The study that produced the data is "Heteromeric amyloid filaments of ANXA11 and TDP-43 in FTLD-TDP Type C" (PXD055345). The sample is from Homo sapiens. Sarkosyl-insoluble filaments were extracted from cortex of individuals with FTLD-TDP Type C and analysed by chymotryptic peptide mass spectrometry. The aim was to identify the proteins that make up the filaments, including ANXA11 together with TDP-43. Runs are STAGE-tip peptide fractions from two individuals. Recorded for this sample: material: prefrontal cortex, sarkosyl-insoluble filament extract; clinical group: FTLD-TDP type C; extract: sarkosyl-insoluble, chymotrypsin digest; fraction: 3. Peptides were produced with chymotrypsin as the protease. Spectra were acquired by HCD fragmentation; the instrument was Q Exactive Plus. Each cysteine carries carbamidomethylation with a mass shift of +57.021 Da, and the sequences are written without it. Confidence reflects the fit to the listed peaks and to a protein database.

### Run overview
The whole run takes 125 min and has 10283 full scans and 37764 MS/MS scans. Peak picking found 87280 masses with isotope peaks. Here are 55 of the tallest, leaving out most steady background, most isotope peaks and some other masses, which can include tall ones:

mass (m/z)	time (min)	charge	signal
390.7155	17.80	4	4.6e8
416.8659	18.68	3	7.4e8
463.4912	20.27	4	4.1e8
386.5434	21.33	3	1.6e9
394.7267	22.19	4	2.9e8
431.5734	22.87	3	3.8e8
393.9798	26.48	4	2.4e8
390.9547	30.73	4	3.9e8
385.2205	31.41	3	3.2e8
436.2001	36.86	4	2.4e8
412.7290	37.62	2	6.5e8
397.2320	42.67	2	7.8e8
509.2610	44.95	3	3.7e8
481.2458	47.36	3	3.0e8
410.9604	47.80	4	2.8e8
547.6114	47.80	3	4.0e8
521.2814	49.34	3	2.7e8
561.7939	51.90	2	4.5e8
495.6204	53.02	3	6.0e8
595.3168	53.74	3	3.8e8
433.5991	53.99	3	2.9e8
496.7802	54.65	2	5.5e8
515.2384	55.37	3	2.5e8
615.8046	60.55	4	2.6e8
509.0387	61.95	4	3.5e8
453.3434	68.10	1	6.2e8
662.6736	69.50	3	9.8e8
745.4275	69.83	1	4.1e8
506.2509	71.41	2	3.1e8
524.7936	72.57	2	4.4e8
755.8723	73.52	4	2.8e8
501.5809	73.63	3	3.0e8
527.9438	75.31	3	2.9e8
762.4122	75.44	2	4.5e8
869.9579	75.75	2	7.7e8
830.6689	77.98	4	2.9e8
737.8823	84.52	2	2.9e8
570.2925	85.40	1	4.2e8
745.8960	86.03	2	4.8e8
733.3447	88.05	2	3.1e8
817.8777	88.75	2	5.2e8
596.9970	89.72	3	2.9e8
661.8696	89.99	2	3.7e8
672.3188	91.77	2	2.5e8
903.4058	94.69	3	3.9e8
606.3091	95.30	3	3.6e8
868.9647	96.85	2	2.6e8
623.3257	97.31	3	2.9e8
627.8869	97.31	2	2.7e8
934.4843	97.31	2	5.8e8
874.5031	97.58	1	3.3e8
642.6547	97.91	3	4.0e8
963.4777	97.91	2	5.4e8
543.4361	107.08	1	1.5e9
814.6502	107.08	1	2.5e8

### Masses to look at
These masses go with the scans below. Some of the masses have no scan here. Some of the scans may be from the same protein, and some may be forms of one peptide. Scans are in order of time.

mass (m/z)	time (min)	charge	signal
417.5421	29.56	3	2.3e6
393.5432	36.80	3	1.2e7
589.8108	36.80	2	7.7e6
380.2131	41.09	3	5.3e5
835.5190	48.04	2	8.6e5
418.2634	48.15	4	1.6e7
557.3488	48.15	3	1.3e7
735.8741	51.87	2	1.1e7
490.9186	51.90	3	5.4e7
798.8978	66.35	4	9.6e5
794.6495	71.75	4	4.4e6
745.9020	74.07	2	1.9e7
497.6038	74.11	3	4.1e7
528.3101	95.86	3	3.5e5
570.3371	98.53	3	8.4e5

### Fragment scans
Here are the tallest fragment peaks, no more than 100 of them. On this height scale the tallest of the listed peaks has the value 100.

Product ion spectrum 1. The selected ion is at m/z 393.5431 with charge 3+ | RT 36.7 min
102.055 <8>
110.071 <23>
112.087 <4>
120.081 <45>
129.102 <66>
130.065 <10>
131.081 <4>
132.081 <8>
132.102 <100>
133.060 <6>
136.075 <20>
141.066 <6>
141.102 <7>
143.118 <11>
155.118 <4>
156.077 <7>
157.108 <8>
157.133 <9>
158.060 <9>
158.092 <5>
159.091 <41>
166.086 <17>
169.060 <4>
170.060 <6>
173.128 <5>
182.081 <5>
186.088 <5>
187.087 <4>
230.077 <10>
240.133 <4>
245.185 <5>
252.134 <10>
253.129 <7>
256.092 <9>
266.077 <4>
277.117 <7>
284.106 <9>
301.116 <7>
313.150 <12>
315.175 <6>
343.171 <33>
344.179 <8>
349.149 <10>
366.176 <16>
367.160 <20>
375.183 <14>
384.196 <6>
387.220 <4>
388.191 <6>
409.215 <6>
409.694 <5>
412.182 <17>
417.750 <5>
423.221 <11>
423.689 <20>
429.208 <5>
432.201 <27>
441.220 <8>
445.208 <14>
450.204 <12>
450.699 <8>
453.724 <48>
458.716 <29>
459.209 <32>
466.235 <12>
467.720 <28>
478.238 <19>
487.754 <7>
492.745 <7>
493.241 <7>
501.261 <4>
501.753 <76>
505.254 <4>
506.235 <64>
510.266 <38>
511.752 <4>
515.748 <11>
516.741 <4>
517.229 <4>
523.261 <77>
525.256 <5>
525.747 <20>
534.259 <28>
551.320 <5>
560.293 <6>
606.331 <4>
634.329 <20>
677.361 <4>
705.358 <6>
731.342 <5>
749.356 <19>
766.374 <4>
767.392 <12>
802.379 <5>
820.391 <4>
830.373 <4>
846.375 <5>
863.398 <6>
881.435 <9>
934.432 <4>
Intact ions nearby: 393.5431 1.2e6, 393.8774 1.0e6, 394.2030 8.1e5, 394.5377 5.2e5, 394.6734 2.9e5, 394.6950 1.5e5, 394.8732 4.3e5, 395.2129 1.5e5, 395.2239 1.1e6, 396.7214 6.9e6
Marked peaks: 132.10 y1 +L, 245.19 y2 +L, 343.17 b3 +RGE, 506.24 b4 +Y, 634.33 b5 +K, 749.36 b6 +D, 375.18 b6 2+, 863.40 b7 +N, 432.20 b7 2+, 934.43 b8 +A, 467.72 b8 2+, 731.34 b6-H2O, 366.18 b6-H2O 2+, 846.38 b7-NH3, 423.69 b7-NH3 2+, 458.72 b8-H2O 2+, 459.21 b8-NH3 2+, 515.75 b9-NH3 2+, 315.18 a3, 478.24 a4, 606.33 a5, 301.12 DNA internal, 429.21 KDNA internal, 102.06 imm. E, 112.09 imm. R-NH3, 136.08 imm. Y
Candidate sequences:
  RGEYKDNALL | confident
Source protein: Syntaxin-binding protein 1 (STXBP1, P61764)

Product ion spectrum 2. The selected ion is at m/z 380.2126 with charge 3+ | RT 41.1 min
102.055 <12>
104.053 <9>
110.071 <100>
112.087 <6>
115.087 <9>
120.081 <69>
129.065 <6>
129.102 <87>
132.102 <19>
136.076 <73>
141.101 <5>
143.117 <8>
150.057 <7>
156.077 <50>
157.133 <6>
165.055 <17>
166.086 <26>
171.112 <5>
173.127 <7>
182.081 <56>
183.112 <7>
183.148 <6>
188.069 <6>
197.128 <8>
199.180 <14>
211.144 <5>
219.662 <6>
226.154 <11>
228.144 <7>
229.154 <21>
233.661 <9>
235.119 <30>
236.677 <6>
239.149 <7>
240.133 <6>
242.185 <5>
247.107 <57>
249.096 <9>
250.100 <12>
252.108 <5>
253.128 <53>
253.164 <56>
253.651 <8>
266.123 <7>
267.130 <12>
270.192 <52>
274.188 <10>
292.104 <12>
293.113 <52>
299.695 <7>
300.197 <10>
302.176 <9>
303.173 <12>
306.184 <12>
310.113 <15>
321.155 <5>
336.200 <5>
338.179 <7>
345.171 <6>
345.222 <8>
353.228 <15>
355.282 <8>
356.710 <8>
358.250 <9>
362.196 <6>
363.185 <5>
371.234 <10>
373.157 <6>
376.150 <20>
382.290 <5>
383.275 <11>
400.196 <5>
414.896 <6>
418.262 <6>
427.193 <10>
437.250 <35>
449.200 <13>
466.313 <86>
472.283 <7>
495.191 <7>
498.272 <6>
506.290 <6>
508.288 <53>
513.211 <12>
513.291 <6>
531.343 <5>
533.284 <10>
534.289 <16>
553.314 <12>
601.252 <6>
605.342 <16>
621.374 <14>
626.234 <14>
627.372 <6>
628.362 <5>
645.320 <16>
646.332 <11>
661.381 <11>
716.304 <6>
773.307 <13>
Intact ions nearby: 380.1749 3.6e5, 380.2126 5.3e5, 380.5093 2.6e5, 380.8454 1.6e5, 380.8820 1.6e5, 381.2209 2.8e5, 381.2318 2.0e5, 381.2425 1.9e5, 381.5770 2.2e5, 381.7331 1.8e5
Marked peaks: 182.08 y1 +Y, 338.18 y2 +R, 437.25 y3 +V, 508.29 y4 +A, 605.34 y5 +P, 303.17 y5 2+, 242.19 b2 +LK, 371.23 b3 +E, 534.29 b4 +Y, 321.16 y2-NH3, 102.06 imm. E, 112.09 imm. R-NH3, 136.08 imm. Y
Candidate sequences:
  LKEYPAVRY | confident
Source protein: Syntaxin-binding protein 1 (STXBP1, P61764)

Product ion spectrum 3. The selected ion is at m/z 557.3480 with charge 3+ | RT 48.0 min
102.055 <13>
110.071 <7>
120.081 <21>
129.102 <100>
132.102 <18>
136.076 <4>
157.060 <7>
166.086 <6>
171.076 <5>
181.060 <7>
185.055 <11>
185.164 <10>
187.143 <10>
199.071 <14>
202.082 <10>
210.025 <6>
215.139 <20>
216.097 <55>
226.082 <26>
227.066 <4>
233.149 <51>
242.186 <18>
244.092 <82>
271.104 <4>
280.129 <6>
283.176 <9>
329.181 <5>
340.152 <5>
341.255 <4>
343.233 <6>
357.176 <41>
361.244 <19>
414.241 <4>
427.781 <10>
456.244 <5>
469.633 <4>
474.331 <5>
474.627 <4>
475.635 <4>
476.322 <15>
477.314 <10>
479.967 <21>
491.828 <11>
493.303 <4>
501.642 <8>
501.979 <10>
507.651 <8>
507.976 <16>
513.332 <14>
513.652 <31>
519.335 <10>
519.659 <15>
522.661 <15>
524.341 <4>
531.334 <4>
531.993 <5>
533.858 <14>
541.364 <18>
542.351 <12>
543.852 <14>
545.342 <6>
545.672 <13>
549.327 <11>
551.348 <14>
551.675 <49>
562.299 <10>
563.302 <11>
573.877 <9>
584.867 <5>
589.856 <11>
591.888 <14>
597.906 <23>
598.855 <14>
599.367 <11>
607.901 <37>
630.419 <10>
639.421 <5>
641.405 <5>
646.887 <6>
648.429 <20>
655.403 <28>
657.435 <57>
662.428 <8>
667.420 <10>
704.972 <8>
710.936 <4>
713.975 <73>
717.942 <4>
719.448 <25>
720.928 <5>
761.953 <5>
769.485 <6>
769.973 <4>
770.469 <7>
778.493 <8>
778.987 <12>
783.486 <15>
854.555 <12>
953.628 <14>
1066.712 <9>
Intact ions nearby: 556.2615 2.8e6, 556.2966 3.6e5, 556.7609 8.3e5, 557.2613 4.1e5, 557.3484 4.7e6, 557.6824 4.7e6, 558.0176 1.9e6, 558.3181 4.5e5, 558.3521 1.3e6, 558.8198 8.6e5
Marked peaks: 132.10 y1 +L, 233.15 y2 +T, 361.24 y3 +K, 474.33 y4 +I, 543.85 y10 2+, 607.90 y11 2+ +K, 657.44 y12 2+ +V, 713.98 y13 2+ +L, 476.32 y13 3+, 778.49 y14 2+ +E, 519.34 y14 3+, 244.09 b2 +NE, 357.18 b3 +L, 456.24 b4 +V, 414.24 b7 2+ +KSR, 549.33 b10 2+ +AAK, 598.86 b11 2+ +V, 655.40 b12 2+ +I, 719.45 b13 2+ +K, 769.97 b14 2+ +T, 215.14 y2-H2O, 343.23 y3-H2O, 491.83 y9-NH3 2+, 648.43 y12-H2O 2+, 704.97 y13-H2O 2+, 769.49 y14-H2O 2+, 226.08 b2-H2O, 227.07 b2-NH3, 340.15 b3-NH3, 589.86 b11-H2O 2+, 646.89 b12-NH3 2+, 710.94 b13-NH3 2+, 216.10 a2, 329.18 a3, 551.35 parent-H2O 3+, 551.68 parent-NH3 3+, 242.19 IK internal, 341.26 LVK internal, 102.06 imm. E, 770.47 b14 2+ isotope
Candidate sequences:
  NELVKSRAAKVIKTL | confident
Source protein: Syntaxin-binding protein 1 (STXBP1, P61764)

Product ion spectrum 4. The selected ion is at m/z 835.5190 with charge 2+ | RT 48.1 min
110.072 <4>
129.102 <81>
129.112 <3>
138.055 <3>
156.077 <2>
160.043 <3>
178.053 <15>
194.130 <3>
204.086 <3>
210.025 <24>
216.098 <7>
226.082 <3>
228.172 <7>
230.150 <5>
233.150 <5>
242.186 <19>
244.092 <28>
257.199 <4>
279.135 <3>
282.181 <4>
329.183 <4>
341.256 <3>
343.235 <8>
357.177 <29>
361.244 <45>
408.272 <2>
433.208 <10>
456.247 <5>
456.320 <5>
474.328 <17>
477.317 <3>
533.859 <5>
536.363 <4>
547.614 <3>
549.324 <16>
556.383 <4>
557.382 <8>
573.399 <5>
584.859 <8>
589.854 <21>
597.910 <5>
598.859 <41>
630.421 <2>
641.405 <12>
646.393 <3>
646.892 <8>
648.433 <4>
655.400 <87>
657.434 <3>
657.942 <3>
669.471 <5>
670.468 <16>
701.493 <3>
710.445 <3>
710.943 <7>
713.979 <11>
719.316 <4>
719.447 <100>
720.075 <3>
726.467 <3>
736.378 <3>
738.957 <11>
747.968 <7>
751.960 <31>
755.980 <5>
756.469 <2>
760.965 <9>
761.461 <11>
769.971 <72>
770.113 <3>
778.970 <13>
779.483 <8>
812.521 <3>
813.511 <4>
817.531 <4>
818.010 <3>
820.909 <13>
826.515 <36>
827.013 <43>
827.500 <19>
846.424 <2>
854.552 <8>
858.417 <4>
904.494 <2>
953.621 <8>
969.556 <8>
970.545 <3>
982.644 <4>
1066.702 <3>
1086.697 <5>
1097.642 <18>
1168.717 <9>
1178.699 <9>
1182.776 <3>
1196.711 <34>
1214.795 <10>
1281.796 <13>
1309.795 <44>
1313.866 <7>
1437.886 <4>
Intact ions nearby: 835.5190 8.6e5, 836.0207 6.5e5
Same neutral mass as scan 3, in a different charge state and at about the same time. The peaks in common include scan 3's b12 2+, b13 2+, b14 2+, y2, y3, y4, y12 2+ and y13 2+.
Marked peaks: 233.15 y2 +TL, 361.24 y3 +K, 474.33 y4 +I, 573.40 y5 +V, 701.49 y6 +K, 1086.70 y10, 1214.80 y11 +K, 1313.87 y12 +V, 657.43 y12 2+, 713.98 y13 2+ +L, 244.09 b2 +NE, 357.18 b3 +L, 456.25 b4 +V, 969.56 b9, 1097.64 b10 +K, 549.32 b10 2+, 1196.71 b11 +V, 598.86 b11 2+, 1309.80 b12 +I, 655.40 b12 2+, 1437.89 b13 +K, 719.45 b13 2+, 769.97 b14 2+ +T, 343.24 y3-H2O, 456.32 y4-H2O, 982.64 y9-NH3, 648.43 y12-H2O 2+, 226.08 b2-H2O, 1178.70 b11-H2O, 589.85 b11-H2O 2+, 646.39 b12-H2O 2+, 646.89 b12-NH3 2+, 710.45 b13-H2O 2+, 760.97 b14-H2O 2+, 761.46 b14-NH3 2+, 216.10 a2, 329.18 a3, 1168.72 a11, 1281.80 a12, 826.52 parent-H2O 2+, 827.01 parent-NH3 2+, 228.17 VK internal, 230.15 KT internal, 242.19 IK internal, 341.26 LVK internal, 129.11 imm. R, 657.94 y12 2+ isotope
Candidate sequences:
  NELVKSRAAKVIKTL | confident
Source protein: Syntaxin-binding protein 1 (STXBP1, P61764)

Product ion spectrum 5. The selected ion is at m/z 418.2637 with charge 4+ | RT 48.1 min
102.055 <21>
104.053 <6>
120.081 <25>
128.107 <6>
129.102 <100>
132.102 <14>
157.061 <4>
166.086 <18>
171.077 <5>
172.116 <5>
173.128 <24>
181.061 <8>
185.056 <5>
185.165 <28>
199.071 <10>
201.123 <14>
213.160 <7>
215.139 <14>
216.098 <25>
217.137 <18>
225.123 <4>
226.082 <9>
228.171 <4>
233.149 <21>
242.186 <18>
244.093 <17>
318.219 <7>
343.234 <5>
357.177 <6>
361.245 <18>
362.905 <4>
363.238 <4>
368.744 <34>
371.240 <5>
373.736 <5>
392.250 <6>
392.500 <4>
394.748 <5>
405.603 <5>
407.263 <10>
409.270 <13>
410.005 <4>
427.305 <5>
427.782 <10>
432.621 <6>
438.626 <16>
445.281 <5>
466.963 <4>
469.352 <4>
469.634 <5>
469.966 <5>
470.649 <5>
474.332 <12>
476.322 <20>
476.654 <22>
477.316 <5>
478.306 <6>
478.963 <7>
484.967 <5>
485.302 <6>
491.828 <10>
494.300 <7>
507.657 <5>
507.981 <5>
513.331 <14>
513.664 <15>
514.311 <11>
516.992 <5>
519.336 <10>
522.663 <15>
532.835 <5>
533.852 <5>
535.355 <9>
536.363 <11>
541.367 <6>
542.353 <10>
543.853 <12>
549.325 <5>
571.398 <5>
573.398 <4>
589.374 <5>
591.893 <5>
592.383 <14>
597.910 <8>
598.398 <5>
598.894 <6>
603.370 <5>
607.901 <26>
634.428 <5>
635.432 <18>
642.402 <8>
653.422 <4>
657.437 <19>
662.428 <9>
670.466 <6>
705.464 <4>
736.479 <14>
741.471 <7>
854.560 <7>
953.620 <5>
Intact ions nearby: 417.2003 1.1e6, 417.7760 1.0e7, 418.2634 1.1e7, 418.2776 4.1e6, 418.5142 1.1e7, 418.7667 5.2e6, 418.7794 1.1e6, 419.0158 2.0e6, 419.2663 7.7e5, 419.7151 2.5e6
Same neutral mass as scan 4, in a different charge state and at about the same time. Recurring here: scan 4's b2, b3, b10 2+, y2, y3, y4, y5 and y12 2+.
Marked peaks: 132.10 y1 +L, 233.15 y2 +T, 361.25 y3 +K, 474.33 y4 +I, 573.40 y5 +V, 543.85 y10 2+, 362.91 y10 3+, 607.90 y11 2+ +K, 405.60 y11 3+, 657.44 y12 2+ +V, 438.63 y12 3+, 476.32 y13 3+ +L, 519.34 y14 3+ +E, 244.09 b2 +NE, 357.18 b3 +L, 549.33 b10 2+, 215.14 y2-H2O, 343.23 y3-H2O, 491.83 y9-NH3 2+, 598.89 y11-H2O 2+, 705.46 y13-NH3 2+, 226.08 b2-H2O, 216.10 a2, 469.35 KVIK internal, 102.06 imm. E, 363.24 y10 3+ isotope, 476.65 y13 3+ isotope
Candidate sequences:
  NELVKSRAAKVIKTL | confident
Source protein: Syntaxin-binding protein 1 (STXBP1, P61764)

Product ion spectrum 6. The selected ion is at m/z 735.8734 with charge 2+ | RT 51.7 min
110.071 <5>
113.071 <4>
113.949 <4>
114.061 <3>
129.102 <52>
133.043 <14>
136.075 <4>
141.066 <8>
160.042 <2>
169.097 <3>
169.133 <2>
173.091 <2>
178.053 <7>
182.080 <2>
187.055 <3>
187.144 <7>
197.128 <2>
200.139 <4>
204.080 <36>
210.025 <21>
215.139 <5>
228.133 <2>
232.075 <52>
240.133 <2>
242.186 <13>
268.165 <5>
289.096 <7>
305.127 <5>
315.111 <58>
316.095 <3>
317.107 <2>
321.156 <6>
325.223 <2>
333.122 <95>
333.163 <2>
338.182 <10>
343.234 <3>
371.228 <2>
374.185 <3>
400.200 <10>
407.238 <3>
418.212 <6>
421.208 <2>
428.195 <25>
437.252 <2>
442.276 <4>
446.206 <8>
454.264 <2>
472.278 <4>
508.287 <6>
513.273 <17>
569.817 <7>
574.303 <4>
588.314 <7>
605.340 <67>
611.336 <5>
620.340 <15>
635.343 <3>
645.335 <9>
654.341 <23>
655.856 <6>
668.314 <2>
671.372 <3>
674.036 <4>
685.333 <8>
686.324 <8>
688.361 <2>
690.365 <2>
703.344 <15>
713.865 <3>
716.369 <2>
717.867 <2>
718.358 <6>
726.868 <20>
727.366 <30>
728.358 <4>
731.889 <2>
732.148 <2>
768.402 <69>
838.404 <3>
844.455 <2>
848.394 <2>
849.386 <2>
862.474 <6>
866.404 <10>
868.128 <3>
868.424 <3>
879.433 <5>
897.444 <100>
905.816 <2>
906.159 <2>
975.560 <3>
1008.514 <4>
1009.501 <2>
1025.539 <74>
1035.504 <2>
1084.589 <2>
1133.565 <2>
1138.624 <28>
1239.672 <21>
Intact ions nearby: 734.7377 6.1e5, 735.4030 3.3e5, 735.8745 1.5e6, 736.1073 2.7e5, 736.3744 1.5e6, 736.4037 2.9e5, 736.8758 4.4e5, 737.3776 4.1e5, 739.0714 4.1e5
Compared with scan 2, the neutral mass is about 332.12 Da heavier. Recurring here: that scan's y1, y2, y3, y4 and y5. Shifted by that mass: scan 2's b2 to 574.30 (b5 here), b3 to 703.34 (b6 here), b4 to 866.40 (b7 here).
Marked peaks: 182.08 y1 +Y, 338.18 y2 +R, 437.25 y3 +V, 508.29 y4 +A, 605.34 y5 +P, 768.40 y6 +Y, 897.44 y7 +E, 1025.54 y8 +K, 513.27 y8 2+, 1138.62 y9 +L, 569.82 y9 2+, 1239.67 y10 +T, 620.34 y10 2+, 655.86 y11 2+ +A, 232.08 b2 +CA, 333.12 b3 +T, 446.21 b4 +L, 574.30 b5 +K, 703.34 b6 +E, 866.40 b7 +Y, 1133.57 b10 +PAV, 645.34 b11 2+ +R, 321.16 y2-NH3, 588.31 y5-NH3, 879.43 y7-H2O, 1008.51 y8-NH3, 611.34 y10-H2O 2+, 315.11 b3-H2O, 428.20 b4-H2O, 685.33 b6-H2O, 848.39 b7-H2O, 849.39 b7-NH3, 133.04 a1, 204.08 a2, 305.13 a3, 418.21 a4, 726.87 parent-H2O 2+, 727.37 parent-NH3 2+, 169.10 PA internal, 173.09 AT internal, 187.14 TL-CO internal, 197.13 TL-H2O internal, 215.14 TL internal, 242.19 LK internal, 268.17 PAV internal, 325.22 TLK-H2O internal, 343.23 TLK internal, 371.23 LKE internal, 421.21 KEY internal, 472.28 TLKE internal, 136.08 imm. Y
Candidate sequences:
  CATLKEYPAVRY | confident
Source protein: Syntaxin-binding protein 1 (STXBP1, P61764)

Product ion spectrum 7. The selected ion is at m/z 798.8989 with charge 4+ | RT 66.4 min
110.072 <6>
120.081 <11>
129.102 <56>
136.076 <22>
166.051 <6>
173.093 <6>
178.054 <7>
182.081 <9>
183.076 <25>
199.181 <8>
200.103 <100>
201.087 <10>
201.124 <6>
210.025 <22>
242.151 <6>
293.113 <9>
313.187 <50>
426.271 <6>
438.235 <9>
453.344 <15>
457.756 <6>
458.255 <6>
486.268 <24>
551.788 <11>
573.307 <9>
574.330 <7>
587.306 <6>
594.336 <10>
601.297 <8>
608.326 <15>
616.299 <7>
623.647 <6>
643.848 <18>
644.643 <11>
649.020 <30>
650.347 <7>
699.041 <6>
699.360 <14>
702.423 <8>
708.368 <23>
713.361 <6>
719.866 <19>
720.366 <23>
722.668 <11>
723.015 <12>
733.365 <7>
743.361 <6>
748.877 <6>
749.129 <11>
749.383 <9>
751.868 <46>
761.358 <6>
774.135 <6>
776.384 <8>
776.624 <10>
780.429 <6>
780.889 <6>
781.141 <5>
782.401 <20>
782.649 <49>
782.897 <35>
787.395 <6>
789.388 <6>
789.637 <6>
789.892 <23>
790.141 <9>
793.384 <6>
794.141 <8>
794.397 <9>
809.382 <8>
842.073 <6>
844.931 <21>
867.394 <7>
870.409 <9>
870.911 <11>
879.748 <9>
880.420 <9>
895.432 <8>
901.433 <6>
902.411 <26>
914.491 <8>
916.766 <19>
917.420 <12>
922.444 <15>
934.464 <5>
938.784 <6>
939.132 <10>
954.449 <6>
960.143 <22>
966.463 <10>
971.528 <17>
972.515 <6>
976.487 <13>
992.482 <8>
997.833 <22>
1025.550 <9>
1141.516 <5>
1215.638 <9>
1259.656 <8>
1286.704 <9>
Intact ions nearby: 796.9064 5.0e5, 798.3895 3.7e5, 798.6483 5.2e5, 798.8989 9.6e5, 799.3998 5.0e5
Marked peaks: 574.33 y5, 702.42 y6 +K, 457.76 y8 2+ +PD, 971.53 y9 +G, 486.27 y9 2+, 751.87 y14 2+, 809.38 y15 2+ +D, 902.41 y17 2+ +AD, 966.46 y18 2+ +K, 644.64 y18 3+, 722.67 y20 3+ +AY, 879.75 y24 3+, 922.44 y25 3+ +Q, 960.14 y26 3+ +I, 997.83 y27 3+ +L, 200.10 b2 +AQ, 313.19 b3 +L, 426.27 b4 +I, 1025.55 b9, 1259.66 b11 +AY, 844.93 b15 2+, 242.15 y2-H2O, 719.87 y14-CH4SO 2+, 743.36 y14-NH3 2+, 870.41 y17-CH4SO 2+, 934.46 y18-CH4SO 2+, 183.08 b2-NH3, 780.43 b7-NH3, 782.40 parent-CH4SO 4+, 794.14 parent-NH3 4+, 136.08 imm. Y, 458.26 y8 2+ isotope, 720.37 y14-CH4SO 2+ isotope, 782.65 parent-CH4SO 4+ isotope, 782.90 parent-CH4SO 4+ 2nd isotope, 794.40 parent-NH3 4+ isotope, 870.91 y17-CH4SO 2+ isotope
Candidate sequences:
  AQLIQDKLDAYKADDPTM[Oxidation]GEGPDKARSQL at M+2 | fairly confident
Source protein: Syntaxin-binding protein 1 (STXBP1, P61764)

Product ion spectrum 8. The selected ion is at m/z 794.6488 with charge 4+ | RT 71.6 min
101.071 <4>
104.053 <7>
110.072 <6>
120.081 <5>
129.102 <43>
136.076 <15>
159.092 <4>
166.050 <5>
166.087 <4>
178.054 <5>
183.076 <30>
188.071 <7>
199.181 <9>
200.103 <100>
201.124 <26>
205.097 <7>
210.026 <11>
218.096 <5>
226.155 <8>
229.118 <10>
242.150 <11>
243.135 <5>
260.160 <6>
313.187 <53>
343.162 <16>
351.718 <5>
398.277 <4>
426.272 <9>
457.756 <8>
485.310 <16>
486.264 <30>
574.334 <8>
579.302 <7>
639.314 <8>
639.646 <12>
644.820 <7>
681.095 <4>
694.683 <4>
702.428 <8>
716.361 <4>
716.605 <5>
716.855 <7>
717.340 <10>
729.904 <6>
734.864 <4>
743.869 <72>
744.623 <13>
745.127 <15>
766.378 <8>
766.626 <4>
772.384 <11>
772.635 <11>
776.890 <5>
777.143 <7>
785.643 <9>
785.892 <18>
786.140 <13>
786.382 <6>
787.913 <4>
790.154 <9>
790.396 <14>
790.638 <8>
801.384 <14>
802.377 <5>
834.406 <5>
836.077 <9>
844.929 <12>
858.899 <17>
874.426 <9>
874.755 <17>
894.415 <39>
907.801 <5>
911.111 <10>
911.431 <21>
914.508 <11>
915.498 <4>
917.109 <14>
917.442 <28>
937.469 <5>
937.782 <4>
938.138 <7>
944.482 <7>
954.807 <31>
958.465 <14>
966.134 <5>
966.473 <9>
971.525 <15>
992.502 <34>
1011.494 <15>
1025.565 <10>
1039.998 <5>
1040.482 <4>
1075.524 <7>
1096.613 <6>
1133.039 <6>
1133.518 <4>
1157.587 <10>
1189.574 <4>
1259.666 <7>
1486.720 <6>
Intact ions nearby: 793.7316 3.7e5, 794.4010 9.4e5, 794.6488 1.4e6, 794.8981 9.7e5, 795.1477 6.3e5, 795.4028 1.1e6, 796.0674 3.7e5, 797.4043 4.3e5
Marked peaks: 260.16 y2 +QL, 574.33 y5 +ARS, 702.43 y6 +K, 351.72 y6 2+, 914.51 y8 +PD, 457.76 y8 2+, 971.53 y9 +G, 486.26 y9 2+, 1157.59 y11 +GE, 579.30 y11 2+, 644.82 y12 2+ +M, 1486.72 y14 +PT, 743.87 y14 2+, 801.38 y15 2+ +D, 858.90 y16 2+ +D, 894.42 y17 2+ +A, 958.47 y18 2+ +K, 639.31 y18 3+, 1040.00 y19 2+ +Y, 1075.52 y20 2+ +A, 717.34 y20 3+, 1133.04 y21 2+ +D, 1189.57 y22 2+ +L, 836.08 y23 3+ +K, 874.43 y24 3+ +D, 917.11 y25 3+ +Q, 954.81 y26 3+ +I, 716.36 y26 4+, 992.50 y27 3+ +L, 744.62 y27 4+, 200.10 b2 +AQ, 313.19 b3 +L, 426.27 b4 +I, 1025.57 b9, 1096.61 b10 +A, 1259.67 b11 +Y, 729.90 b13 2+ +KA, 844.93 b15 2+ +DD, 242.15 y2-H2O, 243.14 y2-NH3, 734.86 y14-H2O 2+, 183.08 b2-NH3, 398.28 a4, 790.15 parent-NH3 4+, 201.12 LD-CO internal, 229.12 LD internal, 101.07 imm. Q, 104.05 imm. M, 136.08 imm. Y, 639.65 y18 3+ isotope, 716.61 y26 4+ isotope, 716.86 y26 4+ 2nd isotope, 874.76 y24 3+ isotope, 917.44 y25 3+ isotope
Candidate sequences:
  AQLIQDKLDAYKADDPTMGEGPDKARSQL at M+1 | confident
Source protein: Syntaxin-binding protein 1 (STXBP1, P61764)

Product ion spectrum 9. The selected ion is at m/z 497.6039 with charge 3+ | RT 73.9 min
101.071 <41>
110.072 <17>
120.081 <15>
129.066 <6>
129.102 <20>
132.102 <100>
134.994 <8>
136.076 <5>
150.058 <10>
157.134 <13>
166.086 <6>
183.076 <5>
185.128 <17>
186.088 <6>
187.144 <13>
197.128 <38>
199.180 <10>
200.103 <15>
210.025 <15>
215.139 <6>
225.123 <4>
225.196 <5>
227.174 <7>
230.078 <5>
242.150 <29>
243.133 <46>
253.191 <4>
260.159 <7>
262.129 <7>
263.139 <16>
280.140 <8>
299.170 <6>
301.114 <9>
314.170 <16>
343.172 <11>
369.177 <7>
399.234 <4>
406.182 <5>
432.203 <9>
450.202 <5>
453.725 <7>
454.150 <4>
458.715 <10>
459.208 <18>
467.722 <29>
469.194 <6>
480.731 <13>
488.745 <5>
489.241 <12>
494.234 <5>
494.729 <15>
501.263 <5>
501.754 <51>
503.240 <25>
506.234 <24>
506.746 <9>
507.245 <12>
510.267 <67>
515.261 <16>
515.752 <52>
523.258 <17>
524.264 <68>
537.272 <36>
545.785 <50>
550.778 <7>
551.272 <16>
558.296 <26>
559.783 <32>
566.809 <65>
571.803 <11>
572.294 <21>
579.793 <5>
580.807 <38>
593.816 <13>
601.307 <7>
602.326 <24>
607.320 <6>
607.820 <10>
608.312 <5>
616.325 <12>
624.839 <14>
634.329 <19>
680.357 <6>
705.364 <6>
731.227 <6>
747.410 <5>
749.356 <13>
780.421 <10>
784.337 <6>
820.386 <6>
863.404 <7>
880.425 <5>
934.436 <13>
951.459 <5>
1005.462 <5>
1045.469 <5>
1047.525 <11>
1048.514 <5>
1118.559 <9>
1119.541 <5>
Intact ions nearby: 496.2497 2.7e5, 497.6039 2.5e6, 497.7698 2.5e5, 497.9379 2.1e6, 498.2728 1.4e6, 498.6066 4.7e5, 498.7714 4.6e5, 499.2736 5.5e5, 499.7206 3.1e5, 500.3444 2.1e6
Relative to scan 1, the neutral mass is about 312.18 Da heavier. The peaks in common include scan 1's b4, b5, b6, b7, b7 2+, b8, b8 2+ and y1.
Marked peaks: 132.10 y1 +L, 260.16 y2 +Q, 343.17 b3 +RGE, 506.23 b4 +Y, 634.33 b5 +K, 749.36 b6 +D, 863.40 b7 +N, 432.20 b7 2+, 934.44 b8 +A, 467.72 b8 2+, 1047.53 b9 +L, 524.26 b9 2+, 580.81 b10 2+ +L, 616.33 b11 2+ +A, 680.36 b12 2+ +Q, 242.15 y2-H2O, 243.13 y2-NH3, 314.17 y3-NH3, 458.72 b8-H2O 2+, 459.21 b8-NH3 2+, 515.26 b9-H2O 2+, 515.75 b9-NH3 2+, 571.80 b10-H2O 2+, 572.29 b10-NH3 2+, 607.32 b11-H2O 2+, 299.17 NAL internal, 301.11 DNA internal, 101.07 imm. Q, 136.08 imm. Y
Candidate sequences:
  RGEYKDNALLAQL | confident
Source protein: Syntaxin-binding protein 1 (STXBP1, P61764)

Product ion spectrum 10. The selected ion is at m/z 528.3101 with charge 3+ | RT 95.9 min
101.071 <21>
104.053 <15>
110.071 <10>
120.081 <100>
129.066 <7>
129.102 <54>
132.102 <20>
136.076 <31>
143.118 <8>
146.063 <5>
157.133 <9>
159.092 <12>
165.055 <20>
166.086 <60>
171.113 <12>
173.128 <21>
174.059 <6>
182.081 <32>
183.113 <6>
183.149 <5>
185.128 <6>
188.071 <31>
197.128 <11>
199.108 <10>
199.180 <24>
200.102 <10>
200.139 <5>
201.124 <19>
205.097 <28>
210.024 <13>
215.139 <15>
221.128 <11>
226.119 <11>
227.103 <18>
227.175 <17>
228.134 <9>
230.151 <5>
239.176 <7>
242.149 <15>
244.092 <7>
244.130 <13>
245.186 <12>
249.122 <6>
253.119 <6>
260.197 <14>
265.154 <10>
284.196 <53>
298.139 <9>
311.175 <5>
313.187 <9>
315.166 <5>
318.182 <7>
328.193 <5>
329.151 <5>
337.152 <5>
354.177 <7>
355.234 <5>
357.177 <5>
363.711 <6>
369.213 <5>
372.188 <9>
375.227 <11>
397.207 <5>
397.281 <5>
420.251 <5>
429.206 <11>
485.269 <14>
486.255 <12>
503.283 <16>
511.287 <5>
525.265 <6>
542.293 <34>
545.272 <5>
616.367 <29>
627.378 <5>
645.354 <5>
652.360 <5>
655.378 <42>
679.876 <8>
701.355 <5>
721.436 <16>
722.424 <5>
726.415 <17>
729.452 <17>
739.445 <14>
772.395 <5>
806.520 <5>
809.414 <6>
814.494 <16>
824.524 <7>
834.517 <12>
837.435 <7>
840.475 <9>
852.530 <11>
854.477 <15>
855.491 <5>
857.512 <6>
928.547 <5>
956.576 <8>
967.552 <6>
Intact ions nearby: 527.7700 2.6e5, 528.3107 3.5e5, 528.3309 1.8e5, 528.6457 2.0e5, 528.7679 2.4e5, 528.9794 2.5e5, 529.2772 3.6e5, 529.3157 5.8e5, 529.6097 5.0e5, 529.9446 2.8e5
Marked peaks: 132.10 y1 +L, 260.20 y2 +K, 375.23 y3 +D, 503.28 y4 +Q, 616.37 y5 +I, 729.45 y6 +L, 857.51 y7 +Q, 928.55 y8 +A, 244.13 b2 +KD, 429.21 b4 +NA, 542.29 b5 +L, 655.38 b6 +L, 328.19 b6 2+, 726.42 b7 +A, 363.71 b7 2+, 854.48 b8 +Q, 967.55 b9 +L, 485.27 y4-H2O, 486.26 y4-NH3, 420.25 y7-H2O 2+, 226.12 b2-H2O, 227.10 b2-NH3, 525.27 b5-NH3, 313.19 LAQ internal, 355.23 QLI internal, 357.18 IQD internal, 372.19 QDK internal, 101.07 imm. Q
Candidate sequences:
  KDNALLAQLIQDKL | confident
Source protein: Syntaxin-binding protein 1 (STXBP1, P61764)

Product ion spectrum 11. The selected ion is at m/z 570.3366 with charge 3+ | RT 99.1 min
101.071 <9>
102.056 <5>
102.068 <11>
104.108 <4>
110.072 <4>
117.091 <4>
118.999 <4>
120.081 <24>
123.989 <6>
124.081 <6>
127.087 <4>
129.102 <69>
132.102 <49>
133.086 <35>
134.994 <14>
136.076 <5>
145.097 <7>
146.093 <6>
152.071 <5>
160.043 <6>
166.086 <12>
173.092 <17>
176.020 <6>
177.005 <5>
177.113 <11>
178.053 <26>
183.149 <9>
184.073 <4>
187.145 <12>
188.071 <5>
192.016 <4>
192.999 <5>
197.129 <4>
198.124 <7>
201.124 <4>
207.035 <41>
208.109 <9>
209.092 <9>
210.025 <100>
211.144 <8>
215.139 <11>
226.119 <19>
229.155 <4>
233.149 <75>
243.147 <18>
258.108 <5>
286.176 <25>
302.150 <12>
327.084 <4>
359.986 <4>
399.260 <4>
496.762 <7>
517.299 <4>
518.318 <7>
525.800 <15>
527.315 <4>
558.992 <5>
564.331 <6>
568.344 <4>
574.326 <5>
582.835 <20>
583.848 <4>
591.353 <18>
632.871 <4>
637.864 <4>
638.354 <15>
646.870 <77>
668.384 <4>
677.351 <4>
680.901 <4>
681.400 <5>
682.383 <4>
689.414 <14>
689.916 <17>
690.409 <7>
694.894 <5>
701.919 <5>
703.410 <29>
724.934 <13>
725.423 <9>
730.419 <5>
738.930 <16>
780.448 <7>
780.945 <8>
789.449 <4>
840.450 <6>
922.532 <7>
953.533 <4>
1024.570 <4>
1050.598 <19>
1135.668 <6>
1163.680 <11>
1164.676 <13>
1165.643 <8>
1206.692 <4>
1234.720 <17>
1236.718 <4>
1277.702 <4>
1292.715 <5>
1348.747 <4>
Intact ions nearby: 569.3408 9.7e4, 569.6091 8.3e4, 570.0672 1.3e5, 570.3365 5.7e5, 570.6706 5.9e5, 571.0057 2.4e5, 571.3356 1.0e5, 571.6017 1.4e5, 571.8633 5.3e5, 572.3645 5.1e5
Marked peaks: 132.10 y1 +L, 233.15 y2 +T, 243.15 b2 +KN, 518.32 b9 2+, 1164.68 b10 +E, 582.84 b10 2+, 646.87 b11 2+ +Q, 703.41 b12 2+ +I, 738.93 b13 2+ +A, 789.45 b14 2+ +T, 215.14 y2-H2O, 286.18 y3-H2O, 399.26 y4-H2O, 527.32 y5-H2O, 724.93 y13-H2O 2+, 725.42 y13-NH3 2+, 226.12 b2-NH3, 574.33 b10-NH3 2+, 637.86 b11-H2O 2+, 638.35 b11-NH3 2+, 694.89 b12-NH3 2+, 730.42 b13-NH3 2+, 780.45 b14-H2O 2+, 780.95 b14-NH3 2+, 564.33 parent-H2O 3+, 101.07 imm. Q, 102.06 imm. E
Candidate sequences:
  KNPILERLAEQIATL | confident
Source protein: Syntaxin-binding protein 1 (STXBP1, P61764)

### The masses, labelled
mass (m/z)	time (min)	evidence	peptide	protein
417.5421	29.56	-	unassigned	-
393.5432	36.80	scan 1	RGEYKDNALL	STXBP1
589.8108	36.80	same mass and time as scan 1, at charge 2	RGEYKDNALL	STXBP1
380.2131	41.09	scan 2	LKEYPAVRY	STXBP1
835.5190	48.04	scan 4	NELVKSRAAKVIKTL	STXBP1
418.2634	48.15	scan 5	NELVKSRAAKVIKTL	STXBP1
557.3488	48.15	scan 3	NELVKSRAAKVIKTL	STXBP1
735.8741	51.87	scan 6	CATLKEYPAVRY	STXBP1
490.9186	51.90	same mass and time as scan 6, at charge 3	CATLKEYPAVRY	STXBP1
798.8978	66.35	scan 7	AQLIQDKLDAYKADDPTM[Oxidation]GEGPDKARSQL at M+2	STXBP1
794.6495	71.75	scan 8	AQLIQDKLDAYKADDPTMGEGPDKARSQL at M+1	STXBP1
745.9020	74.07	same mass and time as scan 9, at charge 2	RGEYKDNALLAQL	STXBP1
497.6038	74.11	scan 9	RGEYKDNALLAQL	STXBP1
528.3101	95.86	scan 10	KDNALLAQLIQDKL	STXBP1
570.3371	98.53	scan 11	KNPILERLAEQIATL	STXBP1

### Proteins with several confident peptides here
- Scans 1, 2, 3, 4, 5, 6, 7, 8, 9, 10 and 11: 8 peptides of Syntaxin-binding protein 1 (STXBP1, P61764). These scans cover residues 116-130 and 165-230 of its 594 residues.